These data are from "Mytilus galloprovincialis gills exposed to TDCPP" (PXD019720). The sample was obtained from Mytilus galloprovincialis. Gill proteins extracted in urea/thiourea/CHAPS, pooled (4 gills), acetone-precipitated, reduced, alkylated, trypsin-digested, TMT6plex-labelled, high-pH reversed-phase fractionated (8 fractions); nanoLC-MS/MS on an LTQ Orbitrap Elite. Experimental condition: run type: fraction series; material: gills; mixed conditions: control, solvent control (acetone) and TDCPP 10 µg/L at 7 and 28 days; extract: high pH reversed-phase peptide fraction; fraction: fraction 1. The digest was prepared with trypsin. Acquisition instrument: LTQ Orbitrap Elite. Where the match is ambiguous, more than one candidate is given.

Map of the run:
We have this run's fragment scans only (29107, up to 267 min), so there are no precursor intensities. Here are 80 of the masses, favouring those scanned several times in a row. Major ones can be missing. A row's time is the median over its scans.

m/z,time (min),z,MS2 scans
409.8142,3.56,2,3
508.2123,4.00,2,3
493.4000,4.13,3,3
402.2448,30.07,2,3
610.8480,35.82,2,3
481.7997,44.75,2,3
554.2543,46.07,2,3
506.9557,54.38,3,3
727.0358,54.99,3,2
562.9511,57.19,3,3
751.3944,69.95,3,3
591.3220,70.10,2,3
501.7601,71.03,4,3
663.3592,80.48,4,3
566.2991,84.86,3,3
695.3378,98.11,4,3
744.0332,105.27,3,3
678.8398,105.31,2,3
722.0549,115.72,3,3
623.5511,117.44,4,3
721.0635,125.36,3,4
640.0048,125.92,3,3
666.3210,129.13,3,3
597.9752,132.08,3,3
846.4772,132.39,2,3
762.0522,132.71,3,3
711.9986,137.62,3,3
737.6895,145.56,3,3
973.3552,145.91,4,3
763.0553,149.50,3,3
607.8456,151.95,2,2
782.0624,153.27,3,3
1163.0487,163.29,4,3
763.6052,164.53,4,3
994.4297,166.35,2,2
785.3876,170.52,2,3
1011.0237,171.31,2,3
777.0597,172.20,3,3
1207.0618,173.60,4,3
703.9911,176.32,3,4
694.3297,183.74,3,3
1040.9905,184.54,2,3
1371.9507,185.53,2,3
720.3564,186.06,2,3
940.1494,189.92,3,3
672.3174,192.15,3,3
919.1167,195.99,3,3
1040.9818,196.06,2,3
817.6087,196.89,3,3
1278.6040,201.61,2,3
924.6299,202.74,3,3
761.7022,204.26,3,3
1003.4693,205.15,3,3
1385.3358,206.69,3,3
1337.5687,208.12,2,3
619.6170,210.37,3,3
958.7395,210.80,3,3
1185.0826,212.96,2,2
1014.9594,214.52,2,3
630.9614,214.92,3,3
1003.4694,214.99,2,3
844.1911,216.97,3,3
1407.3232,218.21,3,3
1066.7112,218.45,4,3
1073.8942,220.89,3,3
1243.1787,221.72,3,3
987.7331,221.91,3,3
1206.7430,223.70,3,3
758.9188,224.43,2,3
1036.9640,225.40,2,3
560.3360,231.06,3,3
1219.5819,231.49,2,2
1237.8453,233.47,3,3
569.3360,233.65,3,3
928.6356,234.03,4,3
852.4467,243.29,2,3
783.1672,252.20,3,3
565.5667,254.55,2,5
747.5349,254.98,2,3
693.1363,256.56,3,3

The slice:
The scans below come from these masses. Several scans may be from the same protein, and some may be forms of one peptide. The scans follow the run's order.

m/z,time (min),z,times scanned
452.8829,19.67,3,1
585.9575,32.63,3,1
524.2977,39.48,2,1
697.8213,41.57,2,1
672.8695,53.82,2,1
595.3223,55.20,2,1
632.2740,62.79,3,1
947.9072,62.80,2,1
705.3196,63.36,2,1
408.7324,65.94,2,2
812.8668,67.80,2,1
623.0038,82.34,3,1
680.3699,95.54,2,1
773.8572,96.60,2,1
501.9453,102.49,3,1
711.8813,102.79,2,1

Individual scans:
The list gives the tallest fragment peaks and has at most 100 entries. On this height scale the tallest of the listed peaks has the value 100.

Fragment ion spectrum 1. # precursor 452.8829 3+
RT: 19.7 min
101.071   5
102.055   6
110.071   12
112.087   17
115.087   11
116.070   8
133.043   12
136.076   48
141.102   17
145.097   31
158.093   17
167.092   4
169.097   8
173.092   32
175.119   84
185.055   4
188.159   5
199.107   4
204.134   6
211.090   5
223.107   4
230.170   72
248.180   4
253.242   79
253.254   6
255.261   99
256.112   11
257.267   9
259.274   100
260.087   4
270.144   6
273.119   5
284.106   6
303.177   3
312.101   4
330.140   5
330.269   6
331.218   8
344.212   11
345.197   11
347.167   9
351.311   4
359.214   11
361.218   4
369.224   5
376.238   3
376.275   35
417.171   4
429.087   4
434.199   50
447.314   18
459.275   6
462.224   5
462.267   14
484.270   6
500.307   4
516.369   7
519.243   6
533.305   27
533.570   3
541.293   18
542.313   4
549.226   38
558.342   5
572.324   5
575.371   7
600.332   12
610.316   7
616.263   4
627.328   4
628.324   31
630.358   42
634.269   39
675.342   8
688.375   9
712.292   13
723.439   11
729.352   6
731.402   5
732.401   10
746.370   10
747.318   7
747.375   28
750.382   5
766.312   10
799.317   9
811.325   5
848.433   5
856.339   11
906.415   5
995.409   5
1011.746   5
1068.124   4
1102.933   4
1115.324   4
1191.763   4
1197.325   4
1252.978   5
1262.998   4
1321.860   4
Best match: [+229.1629]-DRGSYDSGDR
P(correct): 0.99
Other possibilities: none in contention
Annotation: imm. R-NH3 (112.087) | imm. Y (136.076) | y1-NH3 (158.093) | y1 (175.119) | cleaved tag (230.170) | int DSG (260.087) | y2-NH3 (273.119) | y3-NH3 (330.140) | b1 (345.197) | y3 (347.167) | y4-NH3 (417.171) | y4 (434.199) | b6²⁺ (462.224) | b2-NH3 (484.270) | b3-NH3 (541.293) | y5 (549.226) | b4-NH3 (628.324) | y6 (712.292) | y7 (799.317) | y8 (856.339) | b6-NH3 (906.415) | y9-NH3 (995.409)

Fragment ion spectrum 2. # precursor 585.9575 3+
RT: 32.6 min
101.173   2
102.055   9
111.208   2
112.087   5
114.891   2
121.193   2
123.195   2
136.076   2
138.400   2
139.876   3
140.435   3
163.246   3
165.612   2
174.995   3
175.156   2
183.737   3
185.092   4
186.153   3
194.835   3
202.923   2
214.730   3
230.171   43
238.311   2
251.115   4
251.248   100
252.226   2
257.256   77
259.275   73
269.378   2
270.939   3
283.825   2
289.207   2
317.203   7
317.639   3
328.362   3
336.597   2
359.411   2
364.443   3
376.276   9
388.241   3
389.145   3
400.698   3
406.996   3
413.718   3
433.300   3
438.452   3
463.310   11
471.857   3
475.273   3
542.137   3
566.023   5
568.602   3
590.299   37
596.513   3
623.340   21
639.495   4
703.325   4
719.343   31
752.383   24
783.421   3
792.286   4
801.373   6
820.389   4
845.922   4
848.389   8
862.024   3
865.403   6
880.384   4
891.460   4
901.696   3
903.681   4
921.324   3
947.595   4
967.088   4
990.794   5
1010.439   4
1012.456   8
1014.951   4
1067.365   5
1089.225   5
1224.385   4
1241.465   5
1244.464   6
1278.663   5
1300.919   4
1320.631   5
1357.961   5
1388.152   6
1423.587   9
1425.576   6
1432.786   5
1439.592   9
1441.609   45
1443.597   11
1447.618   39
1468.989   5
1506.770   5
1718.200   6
Best match: [+229.1629]-SASDEEREC[+57.0215]SK[+229.1629]
P(correct): 0.99
Other possibilities: none in contention
Annotation: imm. E (102.055) | imm. R-NH3 (112.087) | cleaved tag (230.171) | a1 (289.207) | b1 (317.203) | y1 (376.276) | b2 (388.241) | y2 (463.310) | b3 (475.273) | b4 (590.299) | y3 (623.340) | b5 (719.343) | y4 (752.383) | a6 (820.389) | b6 (848.389) | y5-NH3 (891.460)

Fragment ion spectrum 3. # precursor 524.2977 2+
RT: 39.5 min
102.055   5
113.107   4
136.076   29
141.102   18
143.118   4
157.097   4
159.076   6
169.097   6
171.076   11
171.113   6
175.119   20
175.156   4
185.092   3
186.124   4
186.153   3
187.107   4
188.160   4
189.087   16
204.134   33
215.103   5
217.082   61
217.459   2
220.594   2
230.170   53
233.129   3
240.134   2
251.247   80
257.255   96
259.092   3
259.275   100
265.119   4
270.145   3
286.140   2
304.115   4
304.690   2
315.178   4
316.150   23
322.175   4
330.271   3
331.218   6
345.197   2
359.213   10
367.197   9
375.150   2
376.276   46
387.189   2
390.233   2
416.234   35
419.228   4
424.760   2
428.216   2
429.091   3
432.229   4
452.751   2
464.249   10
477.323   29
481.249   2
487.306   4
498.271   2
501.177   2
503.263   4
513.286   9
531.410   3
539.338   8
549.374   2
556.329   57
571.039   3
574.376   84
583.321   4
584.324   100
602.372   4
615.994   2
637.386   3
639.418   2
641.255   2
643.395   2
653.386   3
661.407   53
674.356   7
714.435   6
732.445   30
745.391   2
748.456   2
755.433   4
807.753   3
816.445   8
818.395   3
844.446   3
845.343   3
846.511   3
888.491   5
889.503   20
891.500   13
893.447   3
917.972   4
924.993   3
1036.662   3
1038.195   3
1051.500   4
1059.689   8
Best match: TDVASPTK[+229.1629]
P(correct): 0.99
Other possibilities: none in contention
Annotation: a2 (189.087) | b2 (217.082) | cleaved tag (230.170) | int DVA (286.140) | b3 (316.150) | y1 (376.276) | b4 (387.189) | y2 (477.323) | y3 (574.376) | y4-H2O (643.395) | y4 (661.407) | y5-H2O (714.435) | y5 (732.445)

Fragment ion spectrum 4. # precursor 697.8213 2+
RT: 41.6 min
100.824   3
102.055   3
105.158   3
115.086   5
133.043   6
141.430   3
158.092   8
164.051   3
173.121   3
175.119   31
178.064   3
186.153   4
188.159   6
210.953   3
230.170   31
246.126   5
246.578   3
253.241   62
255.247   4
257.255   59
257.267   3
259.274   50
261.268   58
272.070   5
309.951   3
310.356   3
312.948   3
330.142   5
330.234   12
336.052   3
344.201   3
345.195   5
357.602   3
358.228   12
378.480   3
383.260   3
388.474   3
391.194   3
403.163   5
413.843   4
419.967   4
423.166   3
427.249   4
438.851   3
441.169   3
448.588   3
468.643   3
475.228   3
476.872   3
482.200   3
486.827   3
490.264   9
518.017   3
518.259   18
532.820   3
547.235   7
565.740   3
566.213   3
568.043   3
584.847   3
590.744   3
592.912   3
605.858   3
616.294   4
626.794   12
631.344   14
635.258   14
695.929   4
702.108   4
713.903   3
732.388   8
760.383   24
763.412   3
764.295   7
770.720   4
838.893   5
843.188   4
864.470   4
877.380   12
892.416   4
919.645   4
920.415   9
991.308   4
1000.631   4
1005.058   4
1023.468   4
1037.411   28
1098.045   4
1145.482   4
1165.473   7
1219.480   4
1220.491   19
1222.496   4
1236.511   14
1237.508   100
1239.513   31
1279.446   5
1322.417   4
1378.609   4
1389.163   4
Best match: [+229.1629]-QC[+57.0215]LEC[+57.0215]QGDR
P(correct): 0.99
Other possibilities: none in contention
Annotation: imm. E (102.055) | imm. C(cam) (133.043) | y1-NH3 (158.092) | y1 (175.119) | cleaved tag (230.170) | y3-NH3 (330.142) | a1 (330.234) | b1 (358.228) | int C[+57.0215]LE (403.163) | y4 (475.228) | a2 (490.264) | b2 (518.259) | b3 (631.344) | y5 (635.258) | a4 (732.388) | b4 (760.383) | y6 (764.295) | y7 (877.380) | a5 (892.416) | b5 (920.415) | y8 (1037.411)

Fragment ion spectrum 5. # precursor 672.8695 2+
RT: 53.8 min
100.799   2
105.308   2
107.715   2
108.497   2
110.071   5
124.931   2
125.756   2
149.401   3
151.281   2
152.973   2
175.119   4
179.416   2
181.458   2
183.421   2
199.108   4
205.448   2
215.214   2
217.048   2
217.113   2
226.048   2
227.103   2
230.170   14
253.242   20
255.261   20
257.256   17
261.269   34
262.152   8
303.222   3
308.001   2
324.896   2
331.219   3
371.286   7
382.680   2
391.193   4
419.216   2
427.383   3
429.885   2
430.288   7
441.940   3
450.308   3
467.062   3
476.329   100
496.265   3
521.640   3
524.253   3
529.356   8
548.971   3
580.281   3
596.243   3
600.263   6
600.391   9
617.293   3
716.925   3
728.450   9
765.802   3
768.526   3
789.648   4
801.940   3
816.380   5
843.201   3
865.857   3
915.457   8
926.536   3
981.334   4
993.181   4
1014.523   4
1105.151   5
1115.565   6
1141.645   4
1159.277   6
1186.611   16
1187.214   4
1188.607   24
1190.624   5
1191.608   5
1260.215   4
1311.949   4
Best match: [+229.1629]-TVVAQPEESR
P(correct): 0.99
Other possibilities: none in contention
Annotation: y1 (175.119) | cleaved tag (230.170) | y2 (262.152) | a1 (303.222) | b1 (331.219) | y3 (391.193) | b2 (430.288) | b3 (529.356) | y5-NH3 (600.263) | b4 (600.391) | y5 (617.293) | b5 (728.450) | y7 (816.380) | y8 (915.457) | y9 (1014.523)

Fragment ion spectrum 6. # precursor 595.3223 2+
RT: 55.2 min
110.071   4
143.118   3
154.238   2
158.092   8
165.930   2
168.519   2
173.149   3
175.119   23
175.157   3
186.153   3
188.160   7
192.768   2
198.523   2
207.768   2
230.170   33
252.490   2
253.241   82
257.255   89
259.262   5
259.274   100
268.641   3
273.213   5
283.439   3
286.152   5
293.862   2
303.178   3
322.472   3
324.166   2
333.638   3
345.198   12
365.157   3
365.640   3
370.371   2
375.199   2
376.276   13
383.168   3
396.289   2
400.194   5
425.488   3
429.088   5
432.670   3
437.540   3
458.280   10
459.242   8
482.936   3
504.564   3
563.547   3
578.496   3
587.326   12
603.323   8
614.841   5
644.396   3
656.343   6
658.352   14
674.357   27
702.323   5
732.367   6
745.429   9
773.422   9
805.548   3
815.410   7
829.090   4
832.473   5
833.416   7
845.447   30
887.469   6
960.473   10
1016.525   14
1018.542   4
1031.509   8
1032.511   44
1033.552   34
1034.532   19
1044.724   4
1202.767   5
Best match: [+229.1629]-DIESVNQR
P(correct): 0.99
Other possibilities: none in contention
Annotation: y1-NH3 (158.092) | y1 (175.119) | cleaved tag (230.170) | y2-NH3 (286.152) | y2 (303.178) | b1 (345.198) | y3-NH3 (400.194) | b2 (458.280) | b3 (587.326) | y5 (603.323) | b4-H2O (656.343) | b4 (674.357) | y6 (732.367) | a5 (745.429) | b5 (773.422) | y7 (845.447) | b6 (887.469)

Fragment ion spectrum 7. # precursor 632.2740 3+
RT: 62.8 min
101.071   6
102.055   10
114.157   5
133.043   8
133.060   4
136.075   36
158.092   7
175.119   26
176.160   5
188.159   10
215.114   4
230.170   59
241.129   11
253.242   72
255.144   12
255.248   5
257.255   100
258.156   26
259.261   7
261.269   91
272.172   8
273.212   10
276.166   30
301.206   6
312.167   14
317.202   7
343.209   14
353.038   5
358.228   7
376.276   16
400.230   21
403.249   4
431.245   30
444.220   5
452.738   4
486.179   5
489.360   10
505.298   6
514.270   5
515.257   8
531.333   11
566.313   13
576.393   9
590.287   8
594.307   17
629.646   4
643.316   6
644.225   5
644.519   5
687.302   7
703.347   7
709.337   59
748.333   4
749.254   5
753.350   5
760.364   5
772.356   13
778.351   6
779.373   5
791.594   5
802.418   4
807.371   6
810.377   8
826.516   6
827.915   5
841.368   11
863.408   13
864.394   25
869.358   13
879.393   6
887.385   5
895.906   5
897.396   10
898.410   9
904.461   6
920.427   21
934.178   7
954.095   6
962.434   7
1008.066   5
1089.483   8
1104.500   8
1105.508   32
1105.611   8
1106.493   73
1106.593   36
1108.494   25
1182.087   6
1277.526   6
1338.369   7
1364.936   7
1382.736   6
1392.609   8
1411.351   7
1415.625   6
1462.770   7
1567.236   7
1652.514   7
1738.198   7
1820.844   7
Best match: [+229.1629]-SNYDC[+57.0215]ESGYQADTR
P(correct): 0.99
Other possibilities: none in contention
Annotation: imm. Q (101.071) | imm. E (102.055) | imm. C(cam) (133.043) | imm. Y (136.075) | y1-NH3 (158.092) | y1 (175.119) | cleaved tag (230.170) | y2-H2O (258.156) | y2 (276.166) | b1 (317.202) | a2 (403.249) | b2 (431.245) | y4-H2O (444.220) | a3 (566.313) | y5 (590.287) | b3 (594.307) | b4 (709.337) | y6 (753.350) | y7 (810.377) | a5 (841.368) | b5 (869.358) | y8-H2O (879.393) | y8 (897.396)

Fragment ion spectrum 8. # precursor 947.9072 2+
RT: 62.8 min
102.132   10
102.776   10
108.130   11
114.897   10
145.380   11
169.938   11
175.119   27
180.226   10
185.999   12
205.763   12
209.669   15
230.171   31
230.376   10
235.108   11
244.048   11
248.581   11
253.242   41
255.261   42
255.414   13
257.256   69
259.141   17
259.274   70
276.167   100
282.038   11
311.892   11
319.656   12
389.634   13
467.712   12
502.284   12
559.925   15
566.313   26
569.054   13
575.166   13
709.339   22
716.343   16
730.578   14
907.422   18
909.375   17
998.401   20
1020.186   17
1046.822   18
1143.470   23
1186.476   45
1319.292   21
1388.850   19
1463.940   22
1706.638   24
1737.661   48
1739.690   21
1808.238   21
The same neutral mass as scan 7, at another charge and at about the same time. Shared peaks include that scan's b4, y1 and y2.
Best match: [+229.1629]-SNYDC[+57.0215]ESGYQADTR
P(correct): 0.90
Other possibilities: none in contention
Annotation: y1 (175.119) | cleaved tag (230.171) | y2-NH3 (259.141) | y2 (276.167) | a3 (566.313) | b4 (709.339) | b6 (998.401) | y10 (1186.476)

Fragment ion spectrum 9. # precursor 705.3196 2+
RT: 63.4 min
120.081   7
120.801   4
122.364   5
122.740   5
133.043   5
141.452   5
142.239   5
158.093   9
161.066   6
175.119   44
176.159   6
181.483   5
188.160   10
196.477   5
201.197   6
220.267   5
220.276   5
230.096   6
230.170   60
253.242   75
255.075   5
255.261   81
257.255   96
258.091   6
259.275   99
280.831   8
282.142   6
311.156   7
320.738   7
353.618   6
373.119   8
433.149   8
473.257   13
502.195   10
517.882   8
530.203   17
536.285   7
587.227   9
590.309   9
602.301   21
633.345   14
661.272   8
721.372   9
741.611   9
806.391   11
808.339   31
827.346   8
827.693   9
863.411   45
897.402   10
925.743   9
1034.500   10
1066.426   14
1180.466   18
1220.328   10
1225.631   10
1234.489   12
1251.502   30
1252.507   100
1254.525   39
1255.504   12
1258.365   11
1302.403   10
Best match: [+229.1629]-NEEFGGPC[+57.0215]DR
P(correct): 0.99
Other possibilities: none in contention
Annotation: imm. F (120.081) | imm. C(cam) (133.043) | y1-NH3 (158.093) | y1 (175.119) | cleaved tag (230.170) | int PC[+57.0215]D (373.119) | y3-NH3 (433.149) | b2 (473.257) | y4-NH3 (530.203) | y5-NH3 (587.227) | b3 (602.301) | y6 (661.272) | b5 (806.391) | y7 (808.339) | b6 (863.411) | y9 (1066.426)

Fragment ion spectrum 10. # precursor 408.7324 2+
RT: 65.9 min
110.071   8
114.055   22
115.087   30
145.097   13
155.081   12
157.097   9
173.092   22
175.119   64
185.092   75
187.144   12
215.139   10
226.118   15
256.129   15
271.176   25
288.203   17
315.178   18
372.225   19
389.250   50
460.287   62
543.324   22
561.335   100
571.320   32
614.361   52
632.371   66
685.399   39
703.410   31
Best match: [+42.0106]-AAATATLR
P(correct): 0.99
Other possibilities: none in contention
Annotation: b1 (114.055) | int AT-CO (145.097) | int AT-H2O (155.081) | a2 (157.097) | int AT (173.092) | y1 (175.119) | b2 (185.092) | int TL-CO (187.144) | int TL (215.139) | b3 (256.129) | y2-NH3 (271.176) | y2 (288.203) | y3-NH3 (372.225) | y3 (389.250) | y4 (460.287) | y5-H2O (543.324) | y5 (561.335) | y6-H2O (614.361) | y6 (632.371) | y7-H2O (685.399) | y7 (703.410)

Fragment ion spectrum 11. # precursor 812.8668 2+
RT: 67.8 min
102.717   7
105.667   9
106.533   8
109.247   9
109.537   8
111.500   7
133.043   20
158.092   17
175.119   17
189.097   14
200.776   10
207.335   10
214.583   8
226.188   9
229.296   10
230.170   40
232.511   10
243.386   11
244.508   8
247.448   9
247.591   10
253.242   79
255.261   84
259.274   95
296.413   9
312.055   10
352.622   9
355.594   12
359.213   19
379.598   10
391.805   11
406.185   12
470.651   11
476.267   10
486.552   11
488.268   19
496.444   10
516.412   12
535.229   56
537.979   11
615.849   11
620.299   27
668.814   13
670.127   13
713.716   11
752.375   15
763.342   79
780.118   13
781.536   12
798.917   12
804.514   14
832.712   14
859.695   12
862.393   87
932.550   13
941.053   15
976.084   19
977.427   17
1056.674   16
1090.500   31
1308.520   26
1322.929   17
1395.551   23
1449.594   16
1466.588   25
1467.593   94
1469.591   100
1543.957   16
Best match: [+229.1629]-SGNC[+57.0215]VDIDEC[+57.0215]AR
P(correct): 0.99
Other possibilities: none in contention
Annotation: imm. C(cam) (133.043) | y1-NH3 (158.092) | y1 (175.119) | cleaved tag (230.170) | y3 (406.185) | b3 (488.268) | y4 (535.229) | y6 (763.342) | b6 (862.393) | y8 (977.427) | b8 (1090.500) | y11 (1308.520)

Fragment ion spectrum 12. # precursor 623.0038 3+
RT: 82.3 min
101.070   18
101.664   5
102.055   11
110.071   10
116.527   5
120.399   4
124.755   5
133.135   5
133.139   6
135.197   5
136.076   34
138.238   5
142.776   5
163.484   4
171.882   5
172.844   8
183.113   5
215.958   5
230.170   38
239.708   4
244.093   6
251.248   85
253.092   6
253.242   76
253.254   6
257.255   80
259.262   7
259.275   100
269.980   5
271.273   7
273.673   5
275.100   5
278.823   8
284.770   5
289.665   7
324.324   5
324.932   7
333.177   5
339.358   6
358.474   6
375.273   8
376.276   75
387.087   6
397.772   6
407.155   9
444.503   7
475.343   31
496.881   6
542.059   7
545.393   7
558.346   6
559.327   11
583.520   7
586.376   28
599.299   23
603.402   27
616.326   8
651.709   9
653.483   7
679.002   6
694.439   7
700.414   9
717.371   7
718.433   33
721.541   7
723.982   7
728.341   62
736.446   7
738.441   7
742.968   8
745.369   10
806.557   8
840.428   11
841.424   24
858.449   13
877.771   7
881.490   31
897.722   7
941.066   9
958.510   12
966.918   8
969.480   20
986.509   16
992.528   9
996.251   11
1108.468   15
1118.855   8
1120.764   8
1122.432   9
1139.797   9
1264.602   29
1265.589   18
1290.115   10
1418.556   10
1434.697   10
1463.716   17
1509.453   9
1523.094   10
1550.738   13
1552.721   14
Best match: [+229.1629]-DRDELQYDQVK[+229.1629]
P(correct): 0.99
Other possibilities: none in contention
Annotation: imm. Q (101.070) | imm. E (102.055) | imm. Y (136.076) | cleaved tag (230.170) | y1 (376.276) | int QYD (407.155) | y2 (475.343) | y3-NH3 (586.376) | b3-NH3 (599.299) | y3 (603.402) | b3 (616.326) | y4-H2O (700.414) | a4 (717.371) | y4 (718.433) | b4-NH3 (728.341) | b4 (745.369) | b5-NH3 (841.424) | b5 (858.449) | y5 (881.490) | a6 (958.510) | b6-NH3 (969.480) | b6 (986.509) | y6-NH3 (992.528) | b8 (1264.602)

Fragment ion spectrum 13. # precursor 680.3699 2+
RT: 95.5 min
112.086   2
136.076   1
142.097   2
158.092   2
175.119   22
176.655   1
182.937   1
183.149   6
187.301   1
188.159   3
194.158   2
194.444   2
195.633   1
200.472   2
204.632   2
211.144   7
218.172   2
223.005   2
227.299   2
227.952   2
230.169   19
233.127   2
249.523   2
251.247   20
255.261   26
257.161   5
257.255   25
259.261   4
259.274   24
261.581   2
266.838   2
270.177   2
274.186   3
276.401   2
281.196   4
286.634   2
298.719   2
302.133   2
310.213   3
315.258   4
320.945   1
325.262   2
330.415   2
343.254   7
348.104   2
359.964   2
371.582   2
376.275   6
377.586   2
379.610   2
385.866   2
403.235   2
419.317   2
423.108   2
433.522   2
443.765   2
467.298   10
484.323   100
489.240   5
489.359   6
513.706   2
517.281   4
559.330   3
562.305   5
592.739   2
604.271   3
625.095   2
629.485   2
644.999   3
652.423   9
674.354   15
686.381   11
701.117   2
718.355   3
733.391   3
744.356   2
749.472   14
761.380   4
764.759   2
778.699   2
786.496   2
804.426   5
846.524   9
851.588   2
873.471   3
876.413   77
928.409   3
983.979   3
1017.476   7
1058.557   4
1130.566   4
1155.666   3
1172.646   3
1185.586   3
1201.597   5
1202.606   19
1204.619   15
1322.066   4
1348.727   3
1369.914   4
Best match: [+229.1629]-LSEDSDPIVR
P(correct): 0.99
Other possibilities: none in contention
Annotation: imm. R-NH3 (112.086) | y1-NH3 (158.092) | y1 (175.119) | int PI-CO (183.149) | int PI (211.144) | cleaved tag (230.169) | y2-NH3 (257.161) | y2 (274.186) | int PIV (310.213) | a1 (315.258) | b1 (343.254) | y4-NH3 (467.298) | y4 (484.323) | b3 (559.330) | b4 (674.354) | y6 (686.381) | a5 (733.391) | b5 (761.380) | b6 (876.413) | y9 (1017.476)

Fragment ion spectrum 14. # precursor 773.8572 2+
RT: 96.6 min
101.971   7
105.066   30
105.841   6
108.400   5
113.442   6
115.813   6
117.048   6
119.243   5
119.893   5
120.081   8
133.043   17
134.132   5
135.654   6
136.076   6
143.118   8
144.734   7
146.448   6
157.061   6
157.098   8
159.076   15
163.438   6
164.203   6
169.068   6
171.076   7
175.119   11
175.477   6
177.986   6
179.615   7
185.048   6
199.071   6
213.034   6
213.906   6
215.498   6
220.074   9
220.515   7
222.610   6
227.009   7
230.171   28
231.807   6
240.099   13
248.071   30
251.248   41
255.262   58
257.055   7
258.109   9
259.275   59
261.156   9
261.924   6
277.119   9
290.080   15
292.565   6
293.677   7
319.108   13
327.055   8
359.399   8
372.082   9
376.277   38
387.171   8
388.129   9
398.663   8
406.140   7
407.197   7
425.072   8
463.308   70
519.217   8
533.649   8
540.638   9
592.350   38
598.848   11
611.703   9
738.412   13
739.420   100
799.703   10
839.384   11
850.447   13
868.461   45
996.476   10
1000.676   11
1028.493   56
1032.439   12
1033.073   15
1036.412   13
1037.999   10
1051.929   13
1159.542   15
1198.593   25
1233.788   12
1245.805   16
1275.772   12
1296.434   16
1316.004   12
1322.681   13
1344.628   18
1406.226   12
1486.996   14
Best match: SC[+57.0215]TGLC[+57.0215]EFESK[+229.1629]
P(correct): 0.99
Other possibilities: none in contention
Annotation: imm. F (120.081) | imm. C(cam) (133.043) | a2 (220.074) | cleaved tag (230.171) | b2 (248.071) | int C[+57.0215]TG (319.108) | y1 (376.277) | b4-H2O (388.129) | b4 (406.140) | y2 (463.308) | y3 (592.350) | y4 (739.420) | y5-H2O (850.447) | y5 (868.461) | y6 (1028.493) | y8 (1198.593)

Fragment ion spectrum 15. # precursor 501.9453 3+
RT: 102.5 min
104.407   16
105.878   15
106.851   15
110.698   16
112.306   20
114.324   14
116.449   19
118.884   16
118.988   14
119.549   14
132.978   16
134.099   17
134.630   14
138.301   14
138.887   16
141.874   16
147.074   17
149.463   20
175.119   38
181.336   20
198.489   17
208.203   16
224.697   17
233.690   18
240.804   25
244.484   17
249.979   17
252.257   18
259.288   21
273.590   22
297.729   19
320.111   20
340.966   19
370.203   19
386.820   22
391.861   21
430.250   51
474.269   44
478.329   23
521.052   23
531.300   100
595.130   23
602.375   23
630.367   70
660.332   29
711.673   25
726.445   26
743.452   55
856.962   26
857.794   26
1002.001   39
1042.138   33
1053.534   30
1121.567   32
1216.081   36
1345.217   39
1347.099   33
Best match: [+229.1629]-AETVITADEGIR
P(correct): 0.99
Other possibilities: none in contention
Annotation: y1 (175.119) | b2 (430.250) | y4 (474.269) | b3 (531.300) | a4 (602.375) | b4 (630.367) | y6 (660.332) | b5 (743.452)

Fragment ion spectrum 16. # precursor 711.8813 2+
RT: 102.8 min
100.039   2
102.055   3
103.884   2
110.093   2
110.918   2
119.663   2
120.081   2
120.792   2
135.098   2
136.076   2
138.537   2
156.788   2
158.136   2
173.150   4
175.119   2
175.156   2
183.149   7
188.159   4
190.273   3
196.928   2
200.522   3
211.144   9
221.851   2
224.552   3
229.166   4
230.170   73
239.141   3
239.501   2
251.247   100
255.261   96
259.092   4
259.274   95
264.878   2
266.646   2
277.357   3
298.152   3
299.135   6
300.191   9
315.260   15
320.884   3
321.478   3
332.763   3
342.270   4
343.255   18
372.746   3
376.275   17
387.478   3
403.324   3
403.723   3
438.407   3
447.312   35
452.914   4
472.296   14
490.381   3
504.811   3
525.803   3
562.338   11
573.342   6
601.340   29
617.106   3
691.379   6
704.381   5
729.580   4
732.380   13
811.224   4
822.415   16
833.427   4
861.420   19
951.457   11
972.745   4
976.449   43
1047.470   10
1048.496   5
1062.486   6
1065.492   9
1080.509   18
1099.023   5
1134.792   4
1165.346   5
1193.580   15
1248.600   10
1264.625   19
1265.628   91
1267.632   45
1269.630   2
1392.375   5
Best match: [+229.1629]-IEEMEDAK[+229.1629]
P(correct): 0.99
Other possibilities: none in contention
Annotation: imm. E (102.055) | cleaved tag (230.170) | a1 (315.260) | b1 (343.255) | y1 (376.275) | y2 (447.312) | b2 (472.296) | y3 (562.338) | a3 (573.342) | b3 (601.340) | y4 (691.379) | a4 (704.381) | b4 (732.380) | y5 (822.415) | a5 (833.427) | b5 (861.420) | y6 (951.457) | b6 (976.449) | b7 (1047.470) | y7-H2O (1062.486) | y7 (1080.509)

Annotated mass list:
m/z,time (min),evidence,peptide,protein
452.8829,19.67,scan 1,[+229.1629]-DRGSYDSGDR,Heterogeneous nuclear ribonucleoprotein L (A0A8B6DVD9)
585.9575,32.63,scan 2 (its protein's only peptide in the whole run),[+229.1629]-SASDEEREC[+57.0215]SK[+229.1629],Uncharacterized protein (A0A8B6GLU9) (rests on one peptide)
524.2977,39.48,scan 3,TDVASPTK[+229.1629],Ran-binding protein 3 (A0A8B6GXA0)
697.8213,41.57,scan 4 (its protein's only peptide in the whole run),[+229.1629]-QC[+57.0215]LEC[+57.0215]QGDR,Fibropellin-1 (A0A8B6ETV1) (rests on one peptide)
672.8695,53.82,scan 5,[+229.1629]-TVVAQPEESR,Nuclear pore complex protein Nup153 (A0A8B6H8V2)
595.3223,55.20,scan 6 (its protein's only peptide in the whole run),[+229.1629]-DIESVNQR,"Alpha-(1,6)-fucosyltransferase (A0A8B6DTI6) (rests on one peptide)"
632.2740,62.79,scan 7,[+229.1629]-SNYDC[+57.0215]ESGYQADTR,Fibulin-1 (A0A8B6GX54)
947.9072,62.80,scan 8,[+229.1629]-SNYDC[+57.0215]ESGYQADTR,Fibulin-1 (A0A8B6GX54)
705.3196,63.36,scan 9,[+229.1629]-NEEFGGPC[+57.0215]DR,Fibulin-1 (A0A8B6GX54)
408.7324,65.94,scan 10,[+42.0106]-AAATATLR,Tektin (A0A8B6FPY5)
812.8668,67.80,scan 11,[+229.1629]-SGNC[+57.0215]VDIDEC[+57.0215]AR,Fibulin-1 (A0A8B6GX54)
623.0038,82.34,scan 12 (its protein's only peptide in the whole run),[+229.1629]-DRDELQYDQVK[+229.1629],Novel STAND NTPase 3 domain-containing protein (A0A8B6DXU5) (rests on one peptide)
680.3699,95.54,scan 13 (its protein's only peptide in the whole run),[+229.1629]-LSEDSDPIVR,Serine/threonine-protein phosphatase 4 regulatory subunit 1 (A0A8B6GDG8) (rests on one peptide)
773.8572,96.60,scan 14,SC[+57.0215]TGLC[+57.0215]EFESK[+229.1629],Heterogeneous nuclear ribonucleoprotein L (A0A8B6DVD9)
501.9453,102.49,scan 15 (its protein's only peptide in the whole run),[+229.1629]-AETVITADEGIR,Acetyl-coenzyme A synthetase (A0A8B6CTX1) (rests on one peptide)
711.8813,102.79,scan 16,[+229.1629]-IEEMEDAK[+229.1629],Tektin (A0A8B6FPY5)

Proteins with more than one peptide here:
- Scans 1 and 14: 2 peptides of Heterogeneous nuclear ribonucleoprotein L (MGAL_10B087621, A0A8B6DVD9). These scans cover residues 357-366 and 557-567 of its 628 residues.
- Scans 7, 8, 9 and 11: 3 peptides of Fibulin-1 (MGAL_10B031799, A0A8B6GX54). These scans cover residues 128-137 and 448-473 of its 814 residues.
- Scans 10 and 16: 2 peptides of Tektin (MGAL_10B089700, A0A8B6FPY5). These scans cover residues 2-9 and 310-317 of its 449 residues.